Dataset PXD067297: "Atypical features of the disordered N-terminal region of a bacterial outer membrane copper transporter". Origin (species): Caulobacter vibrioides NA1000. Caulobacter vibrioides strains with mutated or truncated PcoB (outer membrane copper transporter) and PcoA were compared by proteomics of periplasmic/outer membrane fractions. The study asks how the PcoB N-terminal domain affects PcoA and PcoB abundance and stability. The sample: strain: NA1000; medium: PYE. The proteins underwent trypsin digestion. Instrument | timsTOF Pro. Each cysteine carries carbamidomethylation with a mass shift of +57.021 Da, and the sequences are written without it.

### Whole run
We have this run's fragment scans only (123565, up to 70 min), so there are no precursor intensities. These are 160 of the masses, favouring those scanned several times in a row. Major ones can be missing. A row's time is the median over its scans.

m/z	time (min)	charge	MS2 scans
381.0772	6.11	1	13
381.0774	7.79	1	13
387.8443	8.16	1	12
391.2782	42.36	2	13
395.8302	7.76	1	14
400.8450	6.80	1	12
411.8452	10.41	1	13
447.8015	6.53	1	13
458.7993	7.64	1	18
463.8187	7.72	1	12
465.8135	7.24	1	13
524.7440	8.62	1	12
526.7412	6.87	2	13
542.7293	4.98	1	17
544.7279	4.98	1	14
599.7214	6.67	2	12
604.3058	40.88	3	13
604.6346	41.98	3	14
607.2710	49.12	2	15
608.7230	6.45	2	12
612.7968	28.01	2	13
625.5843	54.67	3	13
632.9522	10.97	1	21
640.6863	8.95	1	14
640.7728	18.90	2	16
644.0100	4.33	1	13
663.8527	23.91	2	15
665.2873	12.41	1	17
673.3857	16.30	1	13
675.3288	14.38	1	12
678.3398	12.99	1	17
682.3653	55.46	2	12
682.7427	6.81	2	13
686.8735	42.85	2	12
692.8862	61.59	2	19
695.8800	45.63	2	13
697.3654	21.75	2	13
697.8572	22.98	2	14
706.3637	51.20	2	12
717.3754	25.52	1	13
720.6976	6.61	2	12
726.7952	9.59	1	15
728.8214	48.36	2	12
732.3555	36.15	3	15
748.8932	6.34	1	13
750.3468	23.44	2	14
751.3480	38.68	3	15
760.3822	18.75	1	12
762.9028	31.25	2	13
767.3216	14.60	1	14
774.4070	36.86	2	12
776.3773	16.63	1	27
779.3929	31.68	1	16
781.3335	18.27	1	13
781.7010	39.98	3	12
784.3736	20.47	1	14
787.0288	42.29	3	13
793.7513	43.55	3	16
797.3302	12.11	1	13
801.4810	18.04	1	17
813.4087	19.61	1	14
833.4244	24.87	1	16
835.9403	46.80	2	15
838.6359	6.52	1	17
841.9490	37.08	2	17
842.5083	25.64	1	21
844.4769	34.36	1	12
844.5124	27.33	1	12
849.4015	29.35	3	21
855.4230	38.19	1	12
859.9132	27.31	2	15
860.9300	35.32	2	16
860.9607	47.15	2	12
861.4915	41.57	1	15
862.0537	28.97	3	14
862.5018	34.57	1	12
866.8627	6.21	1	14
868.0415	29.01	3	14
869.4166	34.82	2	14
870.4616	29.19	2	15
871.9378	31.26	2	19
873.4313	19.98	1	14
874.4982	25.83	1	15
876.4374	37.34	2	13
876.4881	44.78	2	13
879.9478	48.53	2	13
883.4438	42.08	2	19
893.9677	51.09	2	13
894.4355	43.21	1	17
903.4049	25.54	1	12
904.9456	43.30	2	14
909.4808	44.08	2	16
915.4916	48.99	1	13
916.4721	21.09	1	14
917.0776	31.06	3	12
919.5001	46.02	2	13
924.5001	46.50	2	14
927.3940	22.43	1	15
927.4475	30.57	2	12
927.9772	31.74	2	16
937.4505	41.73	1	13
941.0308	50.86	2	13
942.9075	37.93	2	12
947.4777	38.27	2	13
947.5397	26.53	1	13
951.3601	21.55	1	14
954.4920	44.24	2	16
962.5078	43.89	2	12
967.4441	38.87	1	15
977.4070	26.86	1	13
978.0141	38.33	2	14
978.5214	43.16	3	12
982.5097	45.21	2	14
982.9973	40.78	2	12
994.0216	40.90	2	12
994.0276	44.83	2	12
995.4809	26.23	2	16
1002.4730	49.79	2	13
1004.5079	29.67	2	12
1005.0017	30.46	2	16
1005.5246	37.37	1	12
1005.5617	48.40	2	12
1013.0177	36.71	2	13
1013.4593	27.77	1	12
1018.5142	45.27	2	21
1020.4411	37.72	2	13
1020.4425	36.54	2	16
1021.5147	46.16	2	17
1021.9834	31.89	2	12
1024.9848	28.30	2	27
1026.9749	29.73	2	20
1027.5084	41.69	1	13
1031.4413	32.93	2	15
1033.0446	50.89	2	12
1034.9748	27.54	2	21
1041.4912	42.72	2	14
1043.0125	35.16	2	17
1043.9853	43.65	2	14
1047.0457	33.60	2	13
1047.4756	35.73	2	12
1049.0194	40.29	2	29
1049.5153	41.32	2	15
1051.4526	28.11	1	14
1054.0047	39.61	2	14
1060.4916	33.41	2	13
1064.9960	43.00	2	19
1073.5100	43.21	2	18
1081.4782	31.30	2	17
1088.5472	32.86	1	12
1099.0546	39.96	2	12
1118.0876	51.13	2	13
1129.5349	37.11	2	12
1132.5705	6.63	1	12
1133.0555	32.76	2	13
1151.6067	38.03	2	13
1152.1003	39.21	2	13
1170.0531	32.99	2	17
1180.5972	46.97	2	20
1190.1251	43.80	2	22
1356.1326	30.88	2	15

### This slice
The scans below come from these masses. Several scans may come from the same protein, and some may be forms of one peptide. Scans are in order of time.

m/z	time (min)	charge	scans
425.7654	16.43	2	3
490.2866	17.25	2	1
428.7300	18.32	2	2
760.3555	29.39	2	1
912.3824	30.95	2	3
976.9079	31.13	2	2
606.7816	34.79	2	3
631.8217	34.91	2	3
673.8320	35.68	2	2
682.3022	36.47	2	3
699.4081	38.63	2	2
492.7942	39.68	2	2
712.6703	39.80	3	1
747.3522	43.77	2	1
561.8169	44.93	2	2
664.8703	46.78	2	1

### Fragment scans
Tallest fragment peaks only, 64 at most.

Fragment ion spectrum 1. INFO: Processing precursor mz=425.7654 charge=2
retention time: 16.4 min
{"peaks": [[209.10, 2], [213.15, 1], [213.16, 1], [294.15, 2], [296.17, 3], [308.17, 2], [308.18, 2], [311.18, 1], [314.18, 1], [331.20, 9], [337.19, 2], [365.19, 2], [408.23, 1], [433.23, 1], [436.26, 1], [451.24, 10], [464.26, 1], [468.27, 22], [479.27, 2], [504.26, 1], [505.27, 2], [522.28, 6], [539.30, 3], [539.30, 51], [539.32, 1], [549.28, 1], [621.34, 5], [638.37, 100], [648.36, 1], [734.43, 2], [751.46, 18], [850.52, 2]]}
Assigned peaks: 331.20 [y(3) +GVR]; 468.27 [y(4) +H]; 539.30 [y(5) +A]; 638.37 [y(6) +V]; 751.46 [y(7) +I]; 213.16 [b(2) +VI]; 314.18 [y(3)-NH3]; 451.24 [y(4)-NH3]; 522.28 [y(5)-NH3]; 621.34 [y(6)-NH3]; 311.18 [y(6)-NH3++]; 734.43 [y(7)-NH3]; 850.52 [precursor]; 209.10 [internal AH]; 294.15 [internal HGV]; 308.17 [internal VAH]; 365.19 [internal VAHG]
Leading candidate: VIVAHGVR - firm

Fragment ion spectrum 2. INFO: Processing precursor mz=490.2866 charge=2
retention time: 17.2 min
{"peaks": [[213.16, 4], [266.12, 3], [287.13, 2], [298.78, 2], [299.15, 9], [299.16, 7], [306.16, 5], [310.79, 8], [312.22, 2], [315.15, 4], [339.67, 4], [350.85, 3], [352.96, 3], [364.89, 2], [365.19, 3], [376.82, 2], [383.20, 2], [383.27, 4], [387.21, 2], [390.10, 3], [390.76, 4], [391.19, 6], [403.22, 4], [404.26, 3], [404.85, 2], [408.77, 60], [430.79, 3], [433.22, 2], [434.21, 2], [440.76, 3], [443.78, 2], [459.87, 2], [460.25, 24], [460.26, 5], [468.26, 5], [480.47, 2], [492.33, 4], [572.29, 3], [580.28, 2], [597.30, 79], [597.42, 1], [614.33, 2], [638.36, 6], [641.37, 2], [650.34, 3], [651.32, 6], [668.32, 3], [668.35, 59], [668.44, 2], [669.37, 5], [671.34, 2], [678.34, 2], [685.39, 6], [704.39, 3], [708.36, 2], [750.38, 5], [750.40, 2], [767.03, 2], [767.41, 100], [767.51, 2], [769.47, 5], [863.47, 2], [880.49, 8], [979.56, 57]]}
Against scan 1, this peptide measures about 129.04 Da heavier. The peaks in common include scan 1's b(2). Moved by the same mass: that scan's y(3) to 460.25 (y(4) here), y(4) to 597.30 (y(5) here), y(5) to 668.35 (y(6) here), y(6) to 767.41 (y(7) here), y(7) to 880.49 (y(8) here).
Assigned peaks: 403.22 [y(3) +VRE]; 460.25 [y(4) +G]; 597.30 [y(5) +H]; 299.16 [y(5)++]; 668.35 [y(6) +A]; 767.41 [y(7) +V]; 880.49 [y(8) +I]; 440.76 [y(8)++]; 213.16 [b(2) +VI]; 312.22 [b(3) +V]; 383.27 [b(4) +A]; 287.13 [y(2)-NH3]; 580.28 [y(5)-NH3]; 650.34 [y(6)-H2O]; 651.32 [y(6)-NH3]; 750.38 [y(7)-NH3]; 863.47 [y(8)-NH3]; 979.56 [precursor]; 266.12 [internal AHG]
Leading candidate: VIVAHGVRE - firm

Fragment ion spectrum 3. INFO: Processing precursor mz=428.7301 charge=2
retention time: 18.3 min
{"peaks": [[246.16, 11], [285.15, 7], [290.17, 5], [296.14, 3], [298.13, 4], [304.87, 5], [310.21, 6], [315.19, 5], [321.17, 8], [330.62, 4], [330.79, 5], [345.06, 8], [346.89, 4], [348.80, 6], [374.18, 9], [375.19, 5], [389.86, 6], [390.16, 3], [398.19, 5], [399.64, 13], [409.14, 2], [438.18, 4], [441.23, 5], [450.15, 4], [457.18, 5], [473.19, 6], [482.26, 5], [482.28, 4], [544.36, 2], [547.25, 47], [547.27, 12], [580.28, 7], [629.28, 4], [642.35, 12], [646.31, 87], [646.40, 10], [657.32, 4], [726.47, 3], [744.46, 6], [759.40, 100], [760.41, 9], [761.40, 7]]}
Assigned peaks: 547.25 [y(5)]; 646.31 [y(6) +V]; 759.40 [y(7) +L]; 310.21 [b(3) +PLV]; 482.26 [b(5) +GD]; 629.28 [y(6)-NH3]
Leading candidate: PLVGDEAR - firm

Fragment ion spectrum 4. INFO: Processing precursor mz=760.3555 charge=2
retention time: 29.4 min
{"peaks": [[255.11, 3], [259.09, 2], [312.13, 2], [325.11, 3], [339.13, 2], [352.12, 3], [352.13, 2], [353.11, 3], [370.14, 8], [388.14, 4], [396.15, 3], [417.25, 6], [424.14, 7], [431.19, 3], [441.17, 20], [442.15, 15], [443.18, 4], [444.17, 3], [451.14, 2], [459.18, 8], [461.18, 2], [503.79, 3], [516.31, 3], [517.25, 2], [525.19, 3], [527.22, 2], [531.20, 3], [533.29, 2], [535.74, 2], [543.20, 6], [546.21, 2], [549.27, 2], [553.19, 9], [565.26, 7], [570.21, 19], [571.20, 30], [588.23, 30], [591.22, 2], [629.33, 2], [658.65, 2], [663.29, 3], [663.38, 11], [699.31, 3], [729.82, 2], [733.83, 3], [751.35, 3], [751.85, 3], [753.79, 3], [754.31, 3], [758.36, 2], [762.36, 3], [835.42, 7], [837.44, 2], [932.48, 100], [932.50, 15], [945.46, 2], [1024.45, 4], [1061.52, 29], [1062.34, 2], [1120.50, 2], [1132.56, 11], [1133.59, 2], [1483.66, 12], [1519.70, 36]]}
Assigned peaks: 516.31 [y(4)]; 663.38 [y(5) +F]; 835.42 [y(7) +GD]; 932.48 [y(8) +P]; 1061.52 [y(9) +E]; 1132.56 [y(10) +A]; 388.14 [b(4)]; 459.18 [b(5) +A]; 588.23 [b(6) +E]; 370.14 [b(4)-H2O]; 441.17 [b(5)-H2O]; 442.15 [b(5)-NH3]; 570.21 [b(6)-H2O]; 571.20 [b(6)-NH3]; 751.35 [precursor-H2O++]; 1519.70 [precursor]; 629.33 [internal PGDFVI]; 751.85 [precursor-H2O++ M+1]
Leading candidate: EGSNAEPGDFVIER - firm

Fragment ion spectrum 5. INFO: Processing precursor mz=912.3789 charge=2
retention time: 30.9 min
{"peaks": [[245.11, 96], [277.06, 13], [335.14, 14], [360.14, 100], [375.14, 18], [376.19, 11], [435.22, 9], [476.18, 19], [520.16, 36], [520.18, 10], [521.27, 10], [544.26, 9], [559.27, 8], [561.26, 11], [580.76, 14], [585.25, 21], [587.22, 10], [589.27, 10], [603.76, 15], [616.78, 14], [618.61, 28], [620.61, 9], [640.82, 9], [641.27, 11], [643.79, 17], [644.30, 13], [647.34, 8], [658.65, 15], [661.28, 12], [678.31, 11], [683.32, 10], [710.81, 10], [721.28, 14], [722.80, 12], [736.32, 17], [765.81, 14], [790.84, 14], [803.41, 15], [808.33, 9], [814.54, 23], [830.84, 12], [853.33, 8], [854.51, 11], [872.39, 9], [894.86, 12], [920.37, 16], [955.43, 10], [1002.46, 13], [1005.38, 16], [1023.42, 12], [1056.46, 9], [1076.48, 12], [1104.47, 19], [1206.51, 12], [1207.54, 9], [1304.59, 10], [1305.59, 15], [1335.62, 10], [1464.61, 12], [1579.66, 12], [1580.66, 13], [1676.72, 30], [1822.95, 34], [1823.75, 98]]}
Assigned peaks: 245.11 [y(2) +PE]; 360.14 [y(3) +D]; 520.16 [y(4) +C]; 1023.42 [y(9)]; 587.22 [b(6)]; 872.39 [b(9) +TLA]; 1104.47 [b(11) +TM]; 1304.59 [b(13) +TV]; 1464.61 [b(14) +C]; 1579.66 [b(15) +D]; 1676.72 [b(16) +P]; 955.43 [b(10)-H2O]; 643.79 [b(13)-H2O++]; 1076.48 [a(11)]; 1823.75 [precursor]; 476.18 [internal TVCD]; 1305.59 [b(13) M+1]; 1580.66 [b(15) M+1]
Leading candidate: GGYHGDTLATMTVCDPE - firm

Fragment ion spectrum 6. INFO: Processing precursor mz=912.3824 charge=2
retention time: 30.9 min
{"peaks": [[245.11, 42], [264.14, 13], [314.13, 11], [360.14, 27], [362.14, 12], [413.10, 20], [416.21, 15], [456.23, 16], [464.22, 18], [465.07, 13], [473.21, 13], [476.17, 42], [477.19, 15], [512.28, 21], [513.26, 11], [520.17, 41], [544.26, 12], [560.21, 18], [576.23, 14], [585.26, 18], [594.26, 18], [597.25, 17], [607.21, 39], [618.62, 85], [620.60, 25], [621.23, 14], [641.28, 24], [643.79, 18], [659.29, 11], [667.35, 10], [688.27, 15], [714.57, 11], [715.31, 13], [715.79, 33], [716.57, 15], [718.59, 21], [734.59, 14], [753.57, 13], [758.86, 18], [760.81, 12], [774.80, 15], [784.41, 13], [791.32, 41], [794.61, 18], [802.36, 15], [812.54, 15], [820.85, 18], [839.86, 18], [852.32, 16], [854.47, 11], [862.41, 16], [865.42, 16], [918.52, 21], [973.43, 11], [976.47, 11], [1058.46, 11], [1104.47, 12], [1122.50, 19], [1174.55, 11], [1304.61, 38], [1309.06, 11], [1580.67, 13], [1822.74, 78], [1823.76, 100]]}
Same precursor as scan 5 and at about the same time. Shared peaks include scan 5's b(11), b(13), y(2), y(3) and y(4).
Assigned peaks: 245.11 [y(2) +PE]; 360.14 [y(3) +D]; 520.17 [y(4) +C]; 688.27 [b(7)]; 973.43 [b(10) +LAT]; 1104.47 [b(11) +M]; 1304.61 [b(13) +TV]; 594.26 [b(12)-H2O++]; 643.79 [b(13)-H2O++]; 1823.76 [precursor]
Leading candidate: GGYHGDTLATMTVCDPE - good

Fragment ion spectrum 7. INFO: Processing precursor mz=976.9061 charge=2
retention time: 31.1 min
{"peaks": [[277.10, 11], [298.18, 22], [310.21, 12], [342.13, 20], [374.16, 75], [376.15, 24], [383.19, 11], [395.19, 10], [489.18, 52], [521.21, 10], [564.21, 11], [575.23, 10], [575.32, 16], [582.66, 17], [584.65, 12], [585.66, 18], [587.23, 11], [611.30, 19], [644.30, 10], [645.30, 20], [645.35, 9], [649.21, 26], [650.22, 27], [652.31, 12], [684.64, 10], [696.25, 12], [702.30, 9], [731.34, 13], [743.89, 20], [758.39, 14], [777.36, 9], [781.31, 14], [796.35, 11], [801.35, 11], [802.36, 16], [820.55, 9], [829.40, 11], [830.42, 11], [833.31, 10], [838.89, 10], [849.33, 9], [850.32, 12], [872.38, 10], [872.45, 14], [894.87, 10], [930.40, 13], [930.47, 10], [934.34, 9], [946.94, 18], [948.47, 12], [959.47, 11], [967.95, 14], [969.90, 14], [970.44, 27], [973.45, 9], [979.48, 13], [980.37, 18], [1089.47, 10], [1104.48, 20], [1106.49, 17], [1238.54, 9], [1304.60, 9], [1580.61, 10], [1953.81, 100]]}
Compared with scan 6, the neutral mass is about 129.05 Da heavier. Shared peaks include scan 6's b(10), b(11) and b(13). Shifted by that mass: scan 6's y(2) to 374.16 (y(3) here), y(3) to 489.18 (y(4) here), y(4) to 649.21 (y(5) here).
Assigned peaks: 277.10 [y(2) +EE]; 374.16 [y(3) +P]; 489.18 [y(4) +D]; 649.21 [y(5) +C]; 849.33 [y(7) +TV]; 980.37 [y(8) +M]; 587.23 [b(6)]; 801.35 [b(8) +TL]; 872.38 [b(9) +A]; 973.45 [b(10) +T]; 1104.48 [b(11) +M]; 1304.60 [b(13) +TV]; 781.31 [b(15)-H2O++]; 342.13 [internal DPE]
Leading candidate: GGYHGDTLATMTVCDPEE - firm

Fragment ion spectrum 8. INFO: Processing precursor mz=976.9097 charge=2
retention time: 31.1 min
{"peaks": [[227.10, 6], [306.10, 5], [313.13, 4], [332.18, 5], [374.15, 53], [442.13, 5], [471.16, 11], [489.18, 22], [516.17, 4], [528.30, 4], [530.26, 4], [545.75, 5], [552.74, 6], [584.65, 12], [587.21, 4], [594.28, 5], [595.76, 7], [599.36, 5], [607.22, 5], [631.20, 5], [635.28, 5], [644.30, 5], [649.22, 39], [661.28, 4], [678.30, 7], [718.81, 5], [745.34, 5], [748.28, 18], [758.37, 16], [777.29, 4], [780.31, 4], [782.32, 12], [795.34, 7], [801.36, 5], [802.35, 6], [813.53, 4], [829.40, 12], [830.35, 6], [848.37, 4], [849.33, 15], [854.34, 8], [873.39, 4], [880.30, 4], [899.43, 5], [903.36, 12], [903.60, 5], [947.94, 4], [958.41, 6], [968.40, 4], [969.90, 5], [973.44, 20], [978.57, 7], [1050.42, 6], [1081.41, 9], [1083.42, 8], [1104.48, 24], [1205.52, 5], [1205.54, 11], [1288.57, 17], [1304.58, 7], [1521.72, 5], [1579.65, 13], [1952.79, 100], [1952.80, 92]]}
Same precursor as scan 7 and at about the same time. Recurring here: that scan's b(8), b(10), b(11), b(13), y(3), y(4), y(5) and y(7).
Assigned peaks: 374.15 [y(3) +PEE]; 489.18 [y(4) +D]; 649.22 [y(5) +C]; 748.28 [y(6) +V]; 849.33 [y(7) +T]; 1081.41 [y(9) +TM]; 587.21 [b(6)]; 801.36 [b(8) +TL]; 973.44 [b(10) +AT]; 1104.48 [b(11) +M]; 552.74 [b(11)++]; 1205.52 [b(12) +T]; 1304.58 [b(13) +V]; 1579.65 [b(15) +CD]; 903.36 [b(17)++ +PE]; 471.16 [y(4)-H2O]; 631.20 [y(5)-H2O]; 968.40 [precursor-NH3++]; 1952.80 [precursor]
Leading candidate: GGYHGDTLATMTVCDPEE - good

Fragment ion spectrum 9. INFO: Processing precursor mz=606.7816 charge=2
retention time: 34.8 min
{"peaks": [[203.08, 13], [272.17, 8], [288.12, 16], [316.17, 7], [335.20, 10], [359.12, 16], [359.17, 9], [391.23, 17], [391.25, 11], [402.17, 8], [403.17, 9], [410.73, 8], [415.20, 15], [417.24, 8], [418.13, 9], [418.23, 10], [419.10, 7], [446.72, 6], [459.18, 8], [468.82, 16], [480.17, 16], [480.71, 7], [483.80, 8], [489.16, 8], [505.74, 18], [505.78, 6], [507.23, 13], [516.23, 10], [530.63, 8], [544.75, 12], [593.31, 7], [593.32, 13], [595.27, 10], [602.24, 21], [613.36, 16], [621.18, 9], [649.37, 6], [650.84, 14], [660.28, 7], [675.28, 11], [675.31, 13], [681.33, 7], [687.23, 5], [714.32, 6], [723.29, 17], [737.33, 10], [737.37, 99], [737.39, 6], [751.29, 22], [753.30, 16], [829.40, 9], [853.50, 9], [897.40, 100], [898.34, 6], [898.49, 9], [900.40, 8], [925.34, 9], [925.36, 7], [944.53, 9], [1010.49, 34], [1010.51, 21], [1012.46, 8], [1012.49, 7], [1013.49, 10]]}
Assigned peaks: 391.23 [y(3) +MIK]; 593.31 [y(5) +MA]; 737.37 [y(7) +GS]; 897.40 [y(8) +C]; 1010.49 [y(9) +L]; 505.74 [y(9)++]; 203.08 [b(2) +AM]; 316.17 [b(3) +L]; 751.29 [b(7)]; 602.24 [b(6)-H2O]; 723.29 [a(7)]
Leading candidate: AMLCGSMAMIK - firm

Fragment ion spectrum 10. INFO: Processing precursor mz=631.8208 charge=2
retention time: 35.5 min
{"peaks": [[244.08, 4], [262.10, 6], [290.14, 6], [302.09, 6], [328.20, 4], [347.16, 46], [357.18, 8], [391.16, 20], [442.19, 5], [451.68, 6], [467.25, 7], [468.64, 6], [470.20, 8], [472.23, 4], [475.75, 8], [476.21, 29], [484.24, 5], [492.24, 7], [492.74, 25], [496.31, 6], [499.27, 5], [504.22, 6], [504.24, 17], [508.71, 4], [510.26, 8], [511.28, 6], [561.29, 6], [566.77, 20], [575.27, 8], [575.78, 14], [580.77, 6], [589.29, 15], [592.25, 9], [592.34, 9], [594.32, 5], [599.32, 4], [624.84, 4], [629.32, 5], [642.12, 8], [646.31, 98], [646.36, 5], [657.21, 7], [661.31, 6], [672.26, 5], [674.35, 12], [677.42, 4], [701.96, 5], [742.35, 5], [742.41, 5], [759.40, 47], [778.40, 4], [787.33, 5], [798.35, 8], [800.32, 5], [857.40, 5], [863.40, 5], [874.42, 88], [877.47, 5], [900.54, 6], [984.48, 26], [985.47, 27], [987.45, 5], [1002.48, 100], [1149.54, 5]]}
Assigned peaks: 290.14 [y(2) +DR]; 347.16 [y(3) +G]; 476.21 [y(4) +E]; 589.29 [y(5) +I]; 646.31 [y(6) +G]; 759.40 [y(7) +L]; 874.42 [y(8) +D]; 1002.48 [y(9) +Q]; 1149.54 [y(10) +F]; 504.24 [b(4)]; 674.35 [b(6) +LG]; 857.40 [y(8)-NH3]; 984.48 [y(9)-H2O]; 985.47 [y(9)-NH3]; 492.74 [y(9)-H2O++]; 566.77 [y(10)-NH3++]; 599.32 [b(5)-H2O]; 302.09 [internal EGD]; 357.18 [internal QDL]; 391.16 [internal FQD]
Leading candidate: LFQDLGIEGDR - firm

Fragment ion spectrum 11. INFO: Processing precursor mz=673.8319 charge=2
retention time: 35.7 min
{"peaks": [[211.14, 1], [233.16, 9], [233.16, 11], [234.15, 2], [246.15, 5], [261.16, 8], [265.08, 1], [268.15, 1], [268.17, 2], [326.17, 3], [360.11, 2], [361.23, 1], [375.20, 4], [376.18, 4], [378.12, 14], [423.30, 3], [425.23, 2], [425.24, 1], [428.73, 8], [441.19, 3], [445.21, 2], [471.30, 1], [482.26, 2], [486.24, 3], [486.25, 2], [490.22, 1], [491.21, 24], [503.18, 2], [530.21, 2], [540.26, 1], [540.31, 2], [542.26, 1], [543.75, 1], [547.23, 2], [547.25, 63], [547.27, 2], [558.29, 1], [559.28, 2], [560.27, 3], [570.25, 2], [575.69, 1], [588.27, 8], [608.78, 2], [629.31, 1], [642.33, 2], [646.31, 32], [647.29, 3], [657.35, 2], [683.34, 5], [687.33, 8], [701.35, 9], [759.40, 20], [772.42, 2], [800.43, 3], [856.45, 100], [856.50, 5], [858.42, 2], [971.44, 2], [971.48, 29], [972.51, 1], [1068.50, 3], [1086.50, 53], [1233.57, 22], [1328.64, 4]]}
Compared with scan 3, this peptide measures about 490.20 Da heavier. Recurring here: scan 3's y(5), y(6) and y(7). Shifted by that mass: scan 3's b(3) to 800.43 (b(7) here).
Assigned peaks: 246.15 [y(2) +AR]; 375.20 [y(3) +E]; 490.22 [y(4) +D]; 547.25 [y(5) +G]; 646.31 [y(6) +V]; 759.40 [y(7) +L]; 856.45 [y(8) +P]; 428.73 [y(8)++]; 971.48 [y(9) +D]; 486.24 [y(9)++]; 1086.50 [y(10) +D]; 543.75 [y(10)++]; 1233.57 [y(11) +F]; 261.16 [b(2) +IF]; 376.18 [b(3) +D]; 491.21 [b(4) +D]; 588.27 [b(5) +P]; 701.35 [b(6) +L]; 800.43 [b(7) +V]; 530.21 [y(5)-NH3]; 1068.50 [y(10)-H2O]; 608.78 [y(11)-NH3++]; 570.25 [b(5)-H2O]; 683.34 [b(6)-H2O]; 233.16 [a(2)]; 560.27 [a(5)]; 772.42 [a(7)]; 211.14 [internal PL]; 482.26 [internal PLVGD]
Leading candidate: IFDDPLVGDEAR - firm

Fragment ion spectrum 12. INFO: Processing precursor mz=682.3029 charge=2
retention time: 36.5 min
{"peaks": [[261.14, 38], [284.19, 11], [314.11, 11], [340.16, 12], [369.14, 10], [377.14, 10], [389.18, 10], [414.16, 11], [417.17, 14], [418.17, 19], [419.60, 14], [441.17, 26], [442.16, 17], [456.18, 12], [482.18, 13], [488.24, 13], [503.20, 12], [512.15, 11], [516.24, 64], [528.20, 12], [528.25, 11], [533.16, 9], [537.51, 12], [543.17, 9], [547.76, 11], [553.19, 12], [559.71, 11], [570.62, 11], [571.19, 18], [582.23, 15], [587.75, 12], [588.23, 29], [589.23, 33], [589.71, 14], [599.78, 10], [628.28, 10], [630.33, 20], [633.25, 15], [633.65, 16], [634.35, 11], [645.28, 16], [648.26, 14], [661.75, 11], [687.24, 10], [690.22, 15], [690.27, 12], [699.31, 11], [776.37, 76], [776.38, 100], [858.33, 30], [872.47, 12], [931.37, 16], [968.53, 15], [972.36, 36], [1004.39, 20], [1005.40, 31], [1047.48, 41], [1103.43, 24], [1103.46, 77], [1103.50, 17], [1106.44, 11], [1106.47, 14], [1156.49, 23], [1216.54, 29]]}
Assigned peaks: 261.14 [y(2) +IE]; 776.38 [y(7)]; 588.23 [b(6)]; 1004.39 [b(10)]; 1103.46 [b(11) +V]; 1216.54 [b(12) +I]; 441.17 [b(5)-H2O]; 442.16 [b(5)-NH3]; 571.19 [b(6)-NH3]; 516.24 [internal PGDFV]
Leading candidate: EGSNAEPGDFVIE - fair

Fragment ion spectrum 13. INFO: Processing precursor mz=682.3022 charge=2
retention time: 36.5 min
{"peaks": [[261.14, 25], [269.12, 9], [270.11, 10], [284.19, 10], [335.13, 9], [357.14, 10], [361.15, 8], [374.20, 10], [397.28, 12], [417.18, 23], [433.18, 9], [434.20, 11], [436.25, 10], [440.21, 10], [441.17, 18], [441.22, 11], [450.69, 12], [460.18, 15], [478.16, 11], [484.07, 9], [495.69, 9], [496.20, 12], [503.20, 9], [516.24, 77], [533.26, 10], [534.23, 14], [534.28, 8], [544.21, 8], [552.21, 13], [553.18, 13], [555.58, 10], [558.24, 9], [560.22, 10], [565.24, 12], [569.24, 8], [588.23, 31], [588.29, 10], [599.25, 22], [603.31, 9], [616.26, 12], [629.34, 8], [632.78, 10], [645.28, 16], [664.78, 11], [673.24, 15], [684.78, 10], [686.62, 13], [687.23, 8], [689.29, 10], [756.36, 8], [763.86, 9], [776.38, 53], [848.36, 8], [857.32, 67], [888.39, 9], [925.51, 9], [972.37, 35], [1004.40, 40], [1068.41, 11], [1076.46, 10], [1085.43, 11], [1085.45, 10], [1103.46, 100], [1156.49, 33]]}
Assigned peaks: 776.38 [y(7)]; 588.23 [b(6)]; 857.32 [b(9) +PGD]; 1004.40 [b(10) +F]; 1103.46 [b(11) +V]; 441.17 [b(5)-H2O]; 1085.45 [b(11)-H2O]; 270.11 [internal PGD]; 417.18 [internal PGDF]; 516.24 [internal PGDFV]
Leading candidate: EGSNAEPGDFVIE - fair

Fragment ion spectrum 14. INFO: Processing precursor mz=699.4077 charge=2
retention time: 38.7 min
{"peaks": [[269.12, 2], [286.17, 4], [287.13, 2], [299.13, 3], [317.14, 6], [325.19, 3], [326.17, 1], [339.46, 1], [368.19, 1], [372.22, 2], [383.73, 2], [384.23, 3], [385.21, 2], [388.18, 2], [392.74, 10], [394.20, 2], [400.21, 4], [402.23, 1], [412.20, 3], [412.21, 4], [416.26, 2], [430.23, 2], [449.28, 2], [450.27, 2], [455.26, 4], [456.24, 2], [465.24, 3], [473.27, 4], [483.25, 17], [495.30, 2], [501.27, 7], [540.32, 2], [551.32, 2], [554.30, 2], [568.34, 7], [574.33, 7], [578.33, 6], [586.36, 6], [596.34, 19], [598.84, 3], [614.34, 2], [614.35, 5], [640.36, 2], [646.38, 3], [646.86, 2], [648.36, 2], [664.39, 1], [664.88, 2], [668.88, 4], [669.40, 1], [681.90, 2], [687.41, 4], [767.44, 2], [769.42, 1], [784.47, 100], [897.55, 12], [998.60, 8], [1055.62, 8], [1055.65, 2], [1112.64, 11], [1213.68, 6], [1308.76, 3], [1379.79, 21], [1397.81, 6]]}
Assigned peaks: 416.26 [y(4)]; 574.33 [y(6) +SA]; 687.41 [y(7) +L]; 784.47 [y(8) +P]; 392.74 [y(8)++]; 897.55 [y(9) +L]; 449.28 [y(9)++]; 998.60 [y(10) +T]; 1055.62 [y(11) +G]; 1112.64 [y(12) +G]; 1213.68 [y(13) +T]; 286.17 [b(3) +ALT]; 400.21 [b(5) +GG]; 501.27 [b(6) +T]; 614.35 [b(7) +L]; 669.40 [y(7)-H2O]; 767.44 [y(8)-NH3]; 383.73 [y(8)-H2O++]; 384.23 [y(8)-NH3++]; 598.84 [y(13)-NH3++]; 1308.76 [y(14)-H2O]; 325.19 [b(4)-H2O]; 483.25 [b(6)-H2O]; 596.34 [b(7)-H2O]; 473.27 [a(6)]; 586.36 [a(7)]; 1397.81 [precursor]; 317.14 [internal TGGT]
Leading candidate: ALTGGTLPLSAAVAR - firm

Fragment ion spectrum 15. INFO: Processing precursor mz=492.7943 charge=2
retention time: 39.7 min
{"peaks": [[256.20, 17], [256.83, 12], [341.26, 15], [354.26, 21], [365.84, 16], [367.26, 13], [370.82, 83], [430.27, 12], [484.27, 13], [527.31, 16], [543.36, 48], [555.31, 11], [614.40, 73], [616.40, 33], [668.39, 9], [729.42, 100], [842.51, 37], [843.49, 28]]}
Assigned peaks: 430.27 [y(4)]; 543.36 [y(5) +L]; 614.40 [y(6) +A]; 729.42 [y(7) +D]; 842.51 [y(8) +L]; 555.31 [b(6)]; 668.39 [b(7) +L]; 484.27 [precursor-NH3++]
Leading candidate: AALDALLAAR - firm

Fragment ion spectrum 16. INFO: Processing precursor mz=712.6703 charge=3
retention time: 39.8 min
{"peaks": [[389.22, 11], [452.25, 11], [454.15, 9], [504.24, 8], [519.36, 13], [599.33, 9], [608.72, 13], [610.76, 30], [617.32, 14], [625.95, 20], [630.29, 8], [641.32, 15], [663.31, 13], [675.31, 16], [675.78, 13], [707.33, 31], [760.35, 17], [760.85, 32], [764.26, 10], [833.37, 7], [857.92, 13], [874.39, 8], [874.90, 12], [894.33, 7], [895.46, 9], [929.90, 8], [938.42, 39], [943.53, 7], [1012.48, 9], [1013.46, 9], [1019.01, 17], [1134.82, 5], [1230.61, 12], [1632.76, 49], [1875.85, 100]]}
Compared with scan 10, this peptide measures about 873.36 Da heavier. Recurring here: that scan's b(4). Moved by the same mass: scan 10's y(7) to 1632.76 (y(14) here), y(9) to 1875.85 (y(16) here).
Assigned peaks: 630.29 [y(5)]; 610.76 [y(10)++]; 760.35 [y(13)++ +GIE]; 1632.76 [y(14) +L]; 874.39 [y(15)++ +D]; 1875.85 [y(16) +Q]; 938.42 [y(16)++]; 625.95 [y(16)+++]; 389.22 [b(3) +LFQ]; 504.24 [b(4) +D]; 617.32 [b(5) +L]; 929.90 [y(16)-NH3++]; 599.33 [b(5)-H2O]; 857.92 [b(15)-H2O++]
Leading candidate: LFQDLGIEGDRFDPENDR - good

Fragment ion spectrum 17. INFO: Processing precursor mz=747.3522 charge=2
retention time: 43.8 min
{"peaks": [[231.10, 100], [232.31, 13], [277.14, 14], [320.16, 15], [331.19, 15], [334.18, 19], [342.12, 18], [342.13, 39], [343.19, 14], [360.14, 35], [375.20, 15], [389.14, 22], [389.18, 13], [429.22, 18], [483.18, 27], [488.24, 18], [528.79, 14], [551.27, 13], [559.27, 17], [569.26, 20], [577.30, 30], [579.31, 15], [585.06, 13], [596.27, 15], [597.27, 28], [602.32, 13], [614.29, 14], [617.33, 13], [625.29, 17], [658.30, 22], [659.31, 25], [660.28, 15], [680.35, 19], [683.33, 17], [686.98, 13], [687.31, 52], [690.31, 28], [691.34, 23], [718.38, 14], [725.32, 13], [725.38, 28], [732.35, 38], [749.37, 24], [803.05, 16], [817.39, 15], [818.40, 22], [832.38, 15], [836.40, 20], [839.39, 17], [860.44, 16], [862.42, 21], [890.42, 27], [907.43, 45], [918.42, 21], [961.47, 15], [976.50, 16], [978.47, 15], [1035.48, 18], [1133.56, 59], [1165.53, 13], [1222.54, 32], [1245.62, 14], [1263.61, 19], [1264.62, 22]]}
Assigned peaks: 231.10 [y(2) +PD]; 360.14 [y(3) +E]; 658.30 [y(7)]; 577.30 [b(6)]; 836.40 [b(8) +MQ]; 907.43 [b(9) +A]; 978.47 [b(10) +A]; 1035.48 [b(11) +G]; 1263.61 [b(13) +VE]; 342.13 [y(3)-H2O]; 569.26 [y(6)-H2O]; 690.31 [b(7)-H2O]; 818.40 [b(8)-H2O]; 890.42 [b(9)-NH3]
Leading candidate: TGSLFAMQAAGVEPD - firm

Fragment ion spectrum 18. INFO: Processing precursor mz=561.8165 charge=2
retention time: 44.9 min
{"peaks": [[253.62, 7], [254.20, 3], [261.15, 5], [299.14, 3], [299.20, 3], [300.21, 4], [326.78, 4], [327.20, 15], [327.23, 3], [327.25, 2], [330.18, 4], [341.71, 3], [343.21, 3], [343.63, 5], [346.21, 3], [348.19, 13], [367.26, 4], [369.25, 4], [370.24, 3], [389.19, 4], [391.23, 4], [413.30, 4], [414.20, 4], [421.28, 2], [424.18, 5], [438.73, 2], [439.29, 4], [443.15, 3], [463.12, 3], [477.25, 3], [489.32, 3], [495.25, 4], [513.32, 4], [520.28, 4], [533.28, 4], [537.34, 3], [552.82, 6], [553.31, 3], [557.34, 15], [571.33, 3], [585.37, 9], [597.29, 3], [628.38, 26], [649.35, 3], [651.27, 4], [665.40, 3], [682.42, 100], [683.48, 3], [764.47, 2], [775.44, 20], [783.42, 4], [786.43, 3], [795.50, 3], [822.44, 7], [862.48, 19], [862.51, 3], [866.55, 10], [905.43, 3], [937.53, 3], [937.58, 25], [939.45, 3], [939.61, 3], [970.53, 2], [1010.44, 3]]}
Assigned peaks: 343.21 [y(3) +RPA]; 557.34 [y(5) +IT]; 628.38 [y(6) +A]; 775.44 [y(7) +F]; 862.48 [y(8) +S]; 348.19 [b(3) +LFS]; 495.25 [b(4) +F]; 330.18 [b(3)-H2O]; 477.25 [b(4)-H2O]; 552.82 [precursor-H2O++]; 553.31 [precursor-NH3++]
Leading candidate: LFSFAITRPA - firm

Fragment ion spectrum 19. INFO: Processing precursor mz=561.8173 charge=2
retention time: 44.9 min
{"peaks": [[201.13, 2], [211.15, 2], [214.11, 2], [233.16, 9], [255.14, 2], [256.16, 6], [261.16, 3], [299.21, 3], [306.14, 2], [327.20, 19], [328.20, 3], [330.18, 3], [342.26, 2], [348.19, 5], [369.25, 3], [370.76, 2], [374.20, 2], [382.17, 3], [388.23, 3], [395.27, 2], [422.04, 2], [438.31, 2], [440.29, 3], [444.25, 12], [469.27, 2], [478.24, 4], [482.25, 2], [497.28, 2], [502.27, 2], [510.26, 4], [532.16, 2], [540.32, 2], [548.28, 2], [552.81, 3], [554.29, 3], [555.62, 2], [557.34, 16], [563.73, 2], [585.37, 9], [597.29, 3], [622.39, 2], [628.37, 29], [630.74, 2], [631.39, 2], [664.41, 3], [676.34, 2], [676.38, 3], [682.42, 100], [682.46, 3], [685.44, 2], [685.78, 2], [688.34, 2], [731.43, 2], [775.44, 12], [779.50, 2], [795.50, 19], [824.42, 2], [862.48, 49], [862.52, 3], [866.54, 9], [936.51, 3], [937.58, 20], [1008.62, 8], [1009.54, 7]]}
The same precursor as scan 18 and at about the same time. Recurring here: scan 18's b(3), y(5), y(6), y(7) and y(8).
Assigned peaks: 444.25 [y(4)]; 557.34 [y(5) +I]; 628.37 [y(6) +A]; 775.44 [y(7) +F]; 388.23 [y(7)++]; 862.48 [y(8) +S]; 1009.54 [y(9) +F]; 261.16 [b(2) +LF]; 348.19 [b(3) +S]; 540.32 [y(5)-NH3]; 330.18 [b(3)-H2O]; 548.28 [b(5)-H2O]; 233.16 [a(2)]; 552.81 [precursor-H2O++]; 306.14 [internal SFA]; 382.17 [internal FSF]
Leading candidate: LFSFAITRPA - firm

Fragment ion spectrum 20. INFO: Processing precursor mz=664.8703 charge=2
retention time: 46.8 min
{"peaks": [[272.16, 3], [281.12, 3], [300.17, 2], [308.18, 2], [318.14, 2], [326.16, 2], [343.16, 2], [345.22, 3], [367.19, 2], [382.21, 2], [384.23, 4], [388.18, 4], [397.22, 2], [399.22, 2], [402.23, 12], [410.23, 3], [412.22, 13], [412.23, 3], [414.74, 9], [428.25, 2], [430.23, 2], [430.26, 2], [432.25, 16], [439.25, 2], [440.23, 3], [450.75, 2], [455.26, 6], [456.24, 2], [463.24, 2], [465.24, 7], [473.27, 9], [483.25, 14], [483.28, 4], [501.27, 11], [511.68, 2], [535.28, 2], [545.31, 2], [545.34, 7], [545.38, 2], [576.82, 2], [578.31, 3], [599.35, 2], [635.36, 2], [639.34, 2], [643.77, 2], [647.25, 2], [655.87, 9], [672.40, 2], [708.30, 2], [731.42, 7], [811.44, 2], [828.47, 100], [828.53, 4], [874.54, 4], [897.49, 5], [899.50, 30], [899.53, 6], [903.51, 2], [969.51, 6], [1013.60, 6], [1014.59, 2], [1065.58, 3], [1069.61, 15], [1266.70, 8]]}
Assigned peaks: 345.22 [y(3) +VAR]; 432.25 [y(4) +S]; 545.34 [y(5) +L]; 731.42 [y(6) +W]; 828.47 [y(7) +P]; 414.74 [y(7)++]; 899.50 [y(8) +A]; 1069.61 [y(10) +GL]; 430.23 [b(5)]; 501.27 [b(6) +A]; 897.49 [b(9) +PWL]; 811.44 [y(7)-NH3]; 576.82 [y(11)-H2O++]; 412.22 [b(5)-H2O]; 483.25 [b(6)-H2O]; 1065.58 [b(11)-H2O]; 402.23 [a(5)]; 473.27 [a(6)]; 655.87 [precursor-H2O++]; 272.16 [internal TGL]; 300.17 [internal WL]; 397.22 [internal PWL]
Leading candidate: TGTGLAPWLSVAR - firm

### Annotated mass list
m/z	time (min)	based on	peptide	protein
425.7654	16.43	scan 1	VIVAHGVR	ferredoxin--NADP(+) reductase (A0A0H3CCT2)
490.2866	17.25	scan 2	VIVAHGVRE	ferredoxin--NADP(+) reductase (A0A0H3CCT2)
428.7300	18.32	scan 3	PLVGDEAR	ferredoxin--NADP(+) reductase (A0A0H3CCT2)
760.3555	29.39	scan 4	EGSNAEPGDFVIER	ferredoxin--NADP(+) reductase (A0A0H3CCT2)
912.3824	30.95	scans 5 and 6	GGYHGDTLATMTVCDPE	bioA
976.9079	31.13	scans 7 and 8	GGYHGDTLATMTVCDPEE	bioA
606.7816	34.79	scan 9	AMLCGSMAMIK	ferredoxin--NADP(+) reductase (A0A0H3CCT2)
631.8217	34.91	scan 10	LFQDLGIEGDR	ferredoxin--NADP(+) reductase (A0A0H3CCT2)
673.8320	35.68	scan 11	IFDDPLVGDEAR	ferredoxin--NADP(+) reductase (A0A0H3CCT2)
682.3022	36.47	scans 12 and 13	EGSNAEPGDFVIE (uncertain)	ferredoxin--NADP(+) reductase (A0A0H3CCT2), if the peptide is right
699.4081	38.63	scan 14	ALTGGTLPLSAAVAR	bioA
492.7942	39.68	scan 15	AALDALLAAR	bioA
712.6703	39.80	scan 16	LFQDLGIEGDRFDPENDR	ferredoxin--NADP(+) reductase (A0A0H3CCT2)
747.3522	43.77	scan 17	TGSLFAMQAAGVEPD	bioA
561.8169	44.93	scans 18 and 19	LFSFAITRPA	ferredoxin--NADP(+) reductase (A0A0H3CCT2)
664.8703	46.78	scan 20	TGTGLAPWLSVAR	ferredoxin--NADP(+) reductase (A0A0H3CCT2)

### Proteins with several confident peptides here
- Scans 1, 2, 3, 4, 9, 10, 11, 16, 18, 19 and 20: 10 peptides of ferredoxin--NADP(+) reductase (CCNA_03314, A0A0H3CCT2). These scans cover residues 66-75, 167-179, 190-198, 212-223, 252-280 and 293-306 of its 310 residues. Scans 12 and 13 may belong here too.
- Scans 5, 6, 7, 8, 14, 15 and 17: 5 peptides of Adenosylmethionine-8-amino-7-oxononanoate aminotransferase (bioA, A0A0H3C742). These scans cover residues 144-161, 187-196, 249-263 and 270-284 of its 420 residues.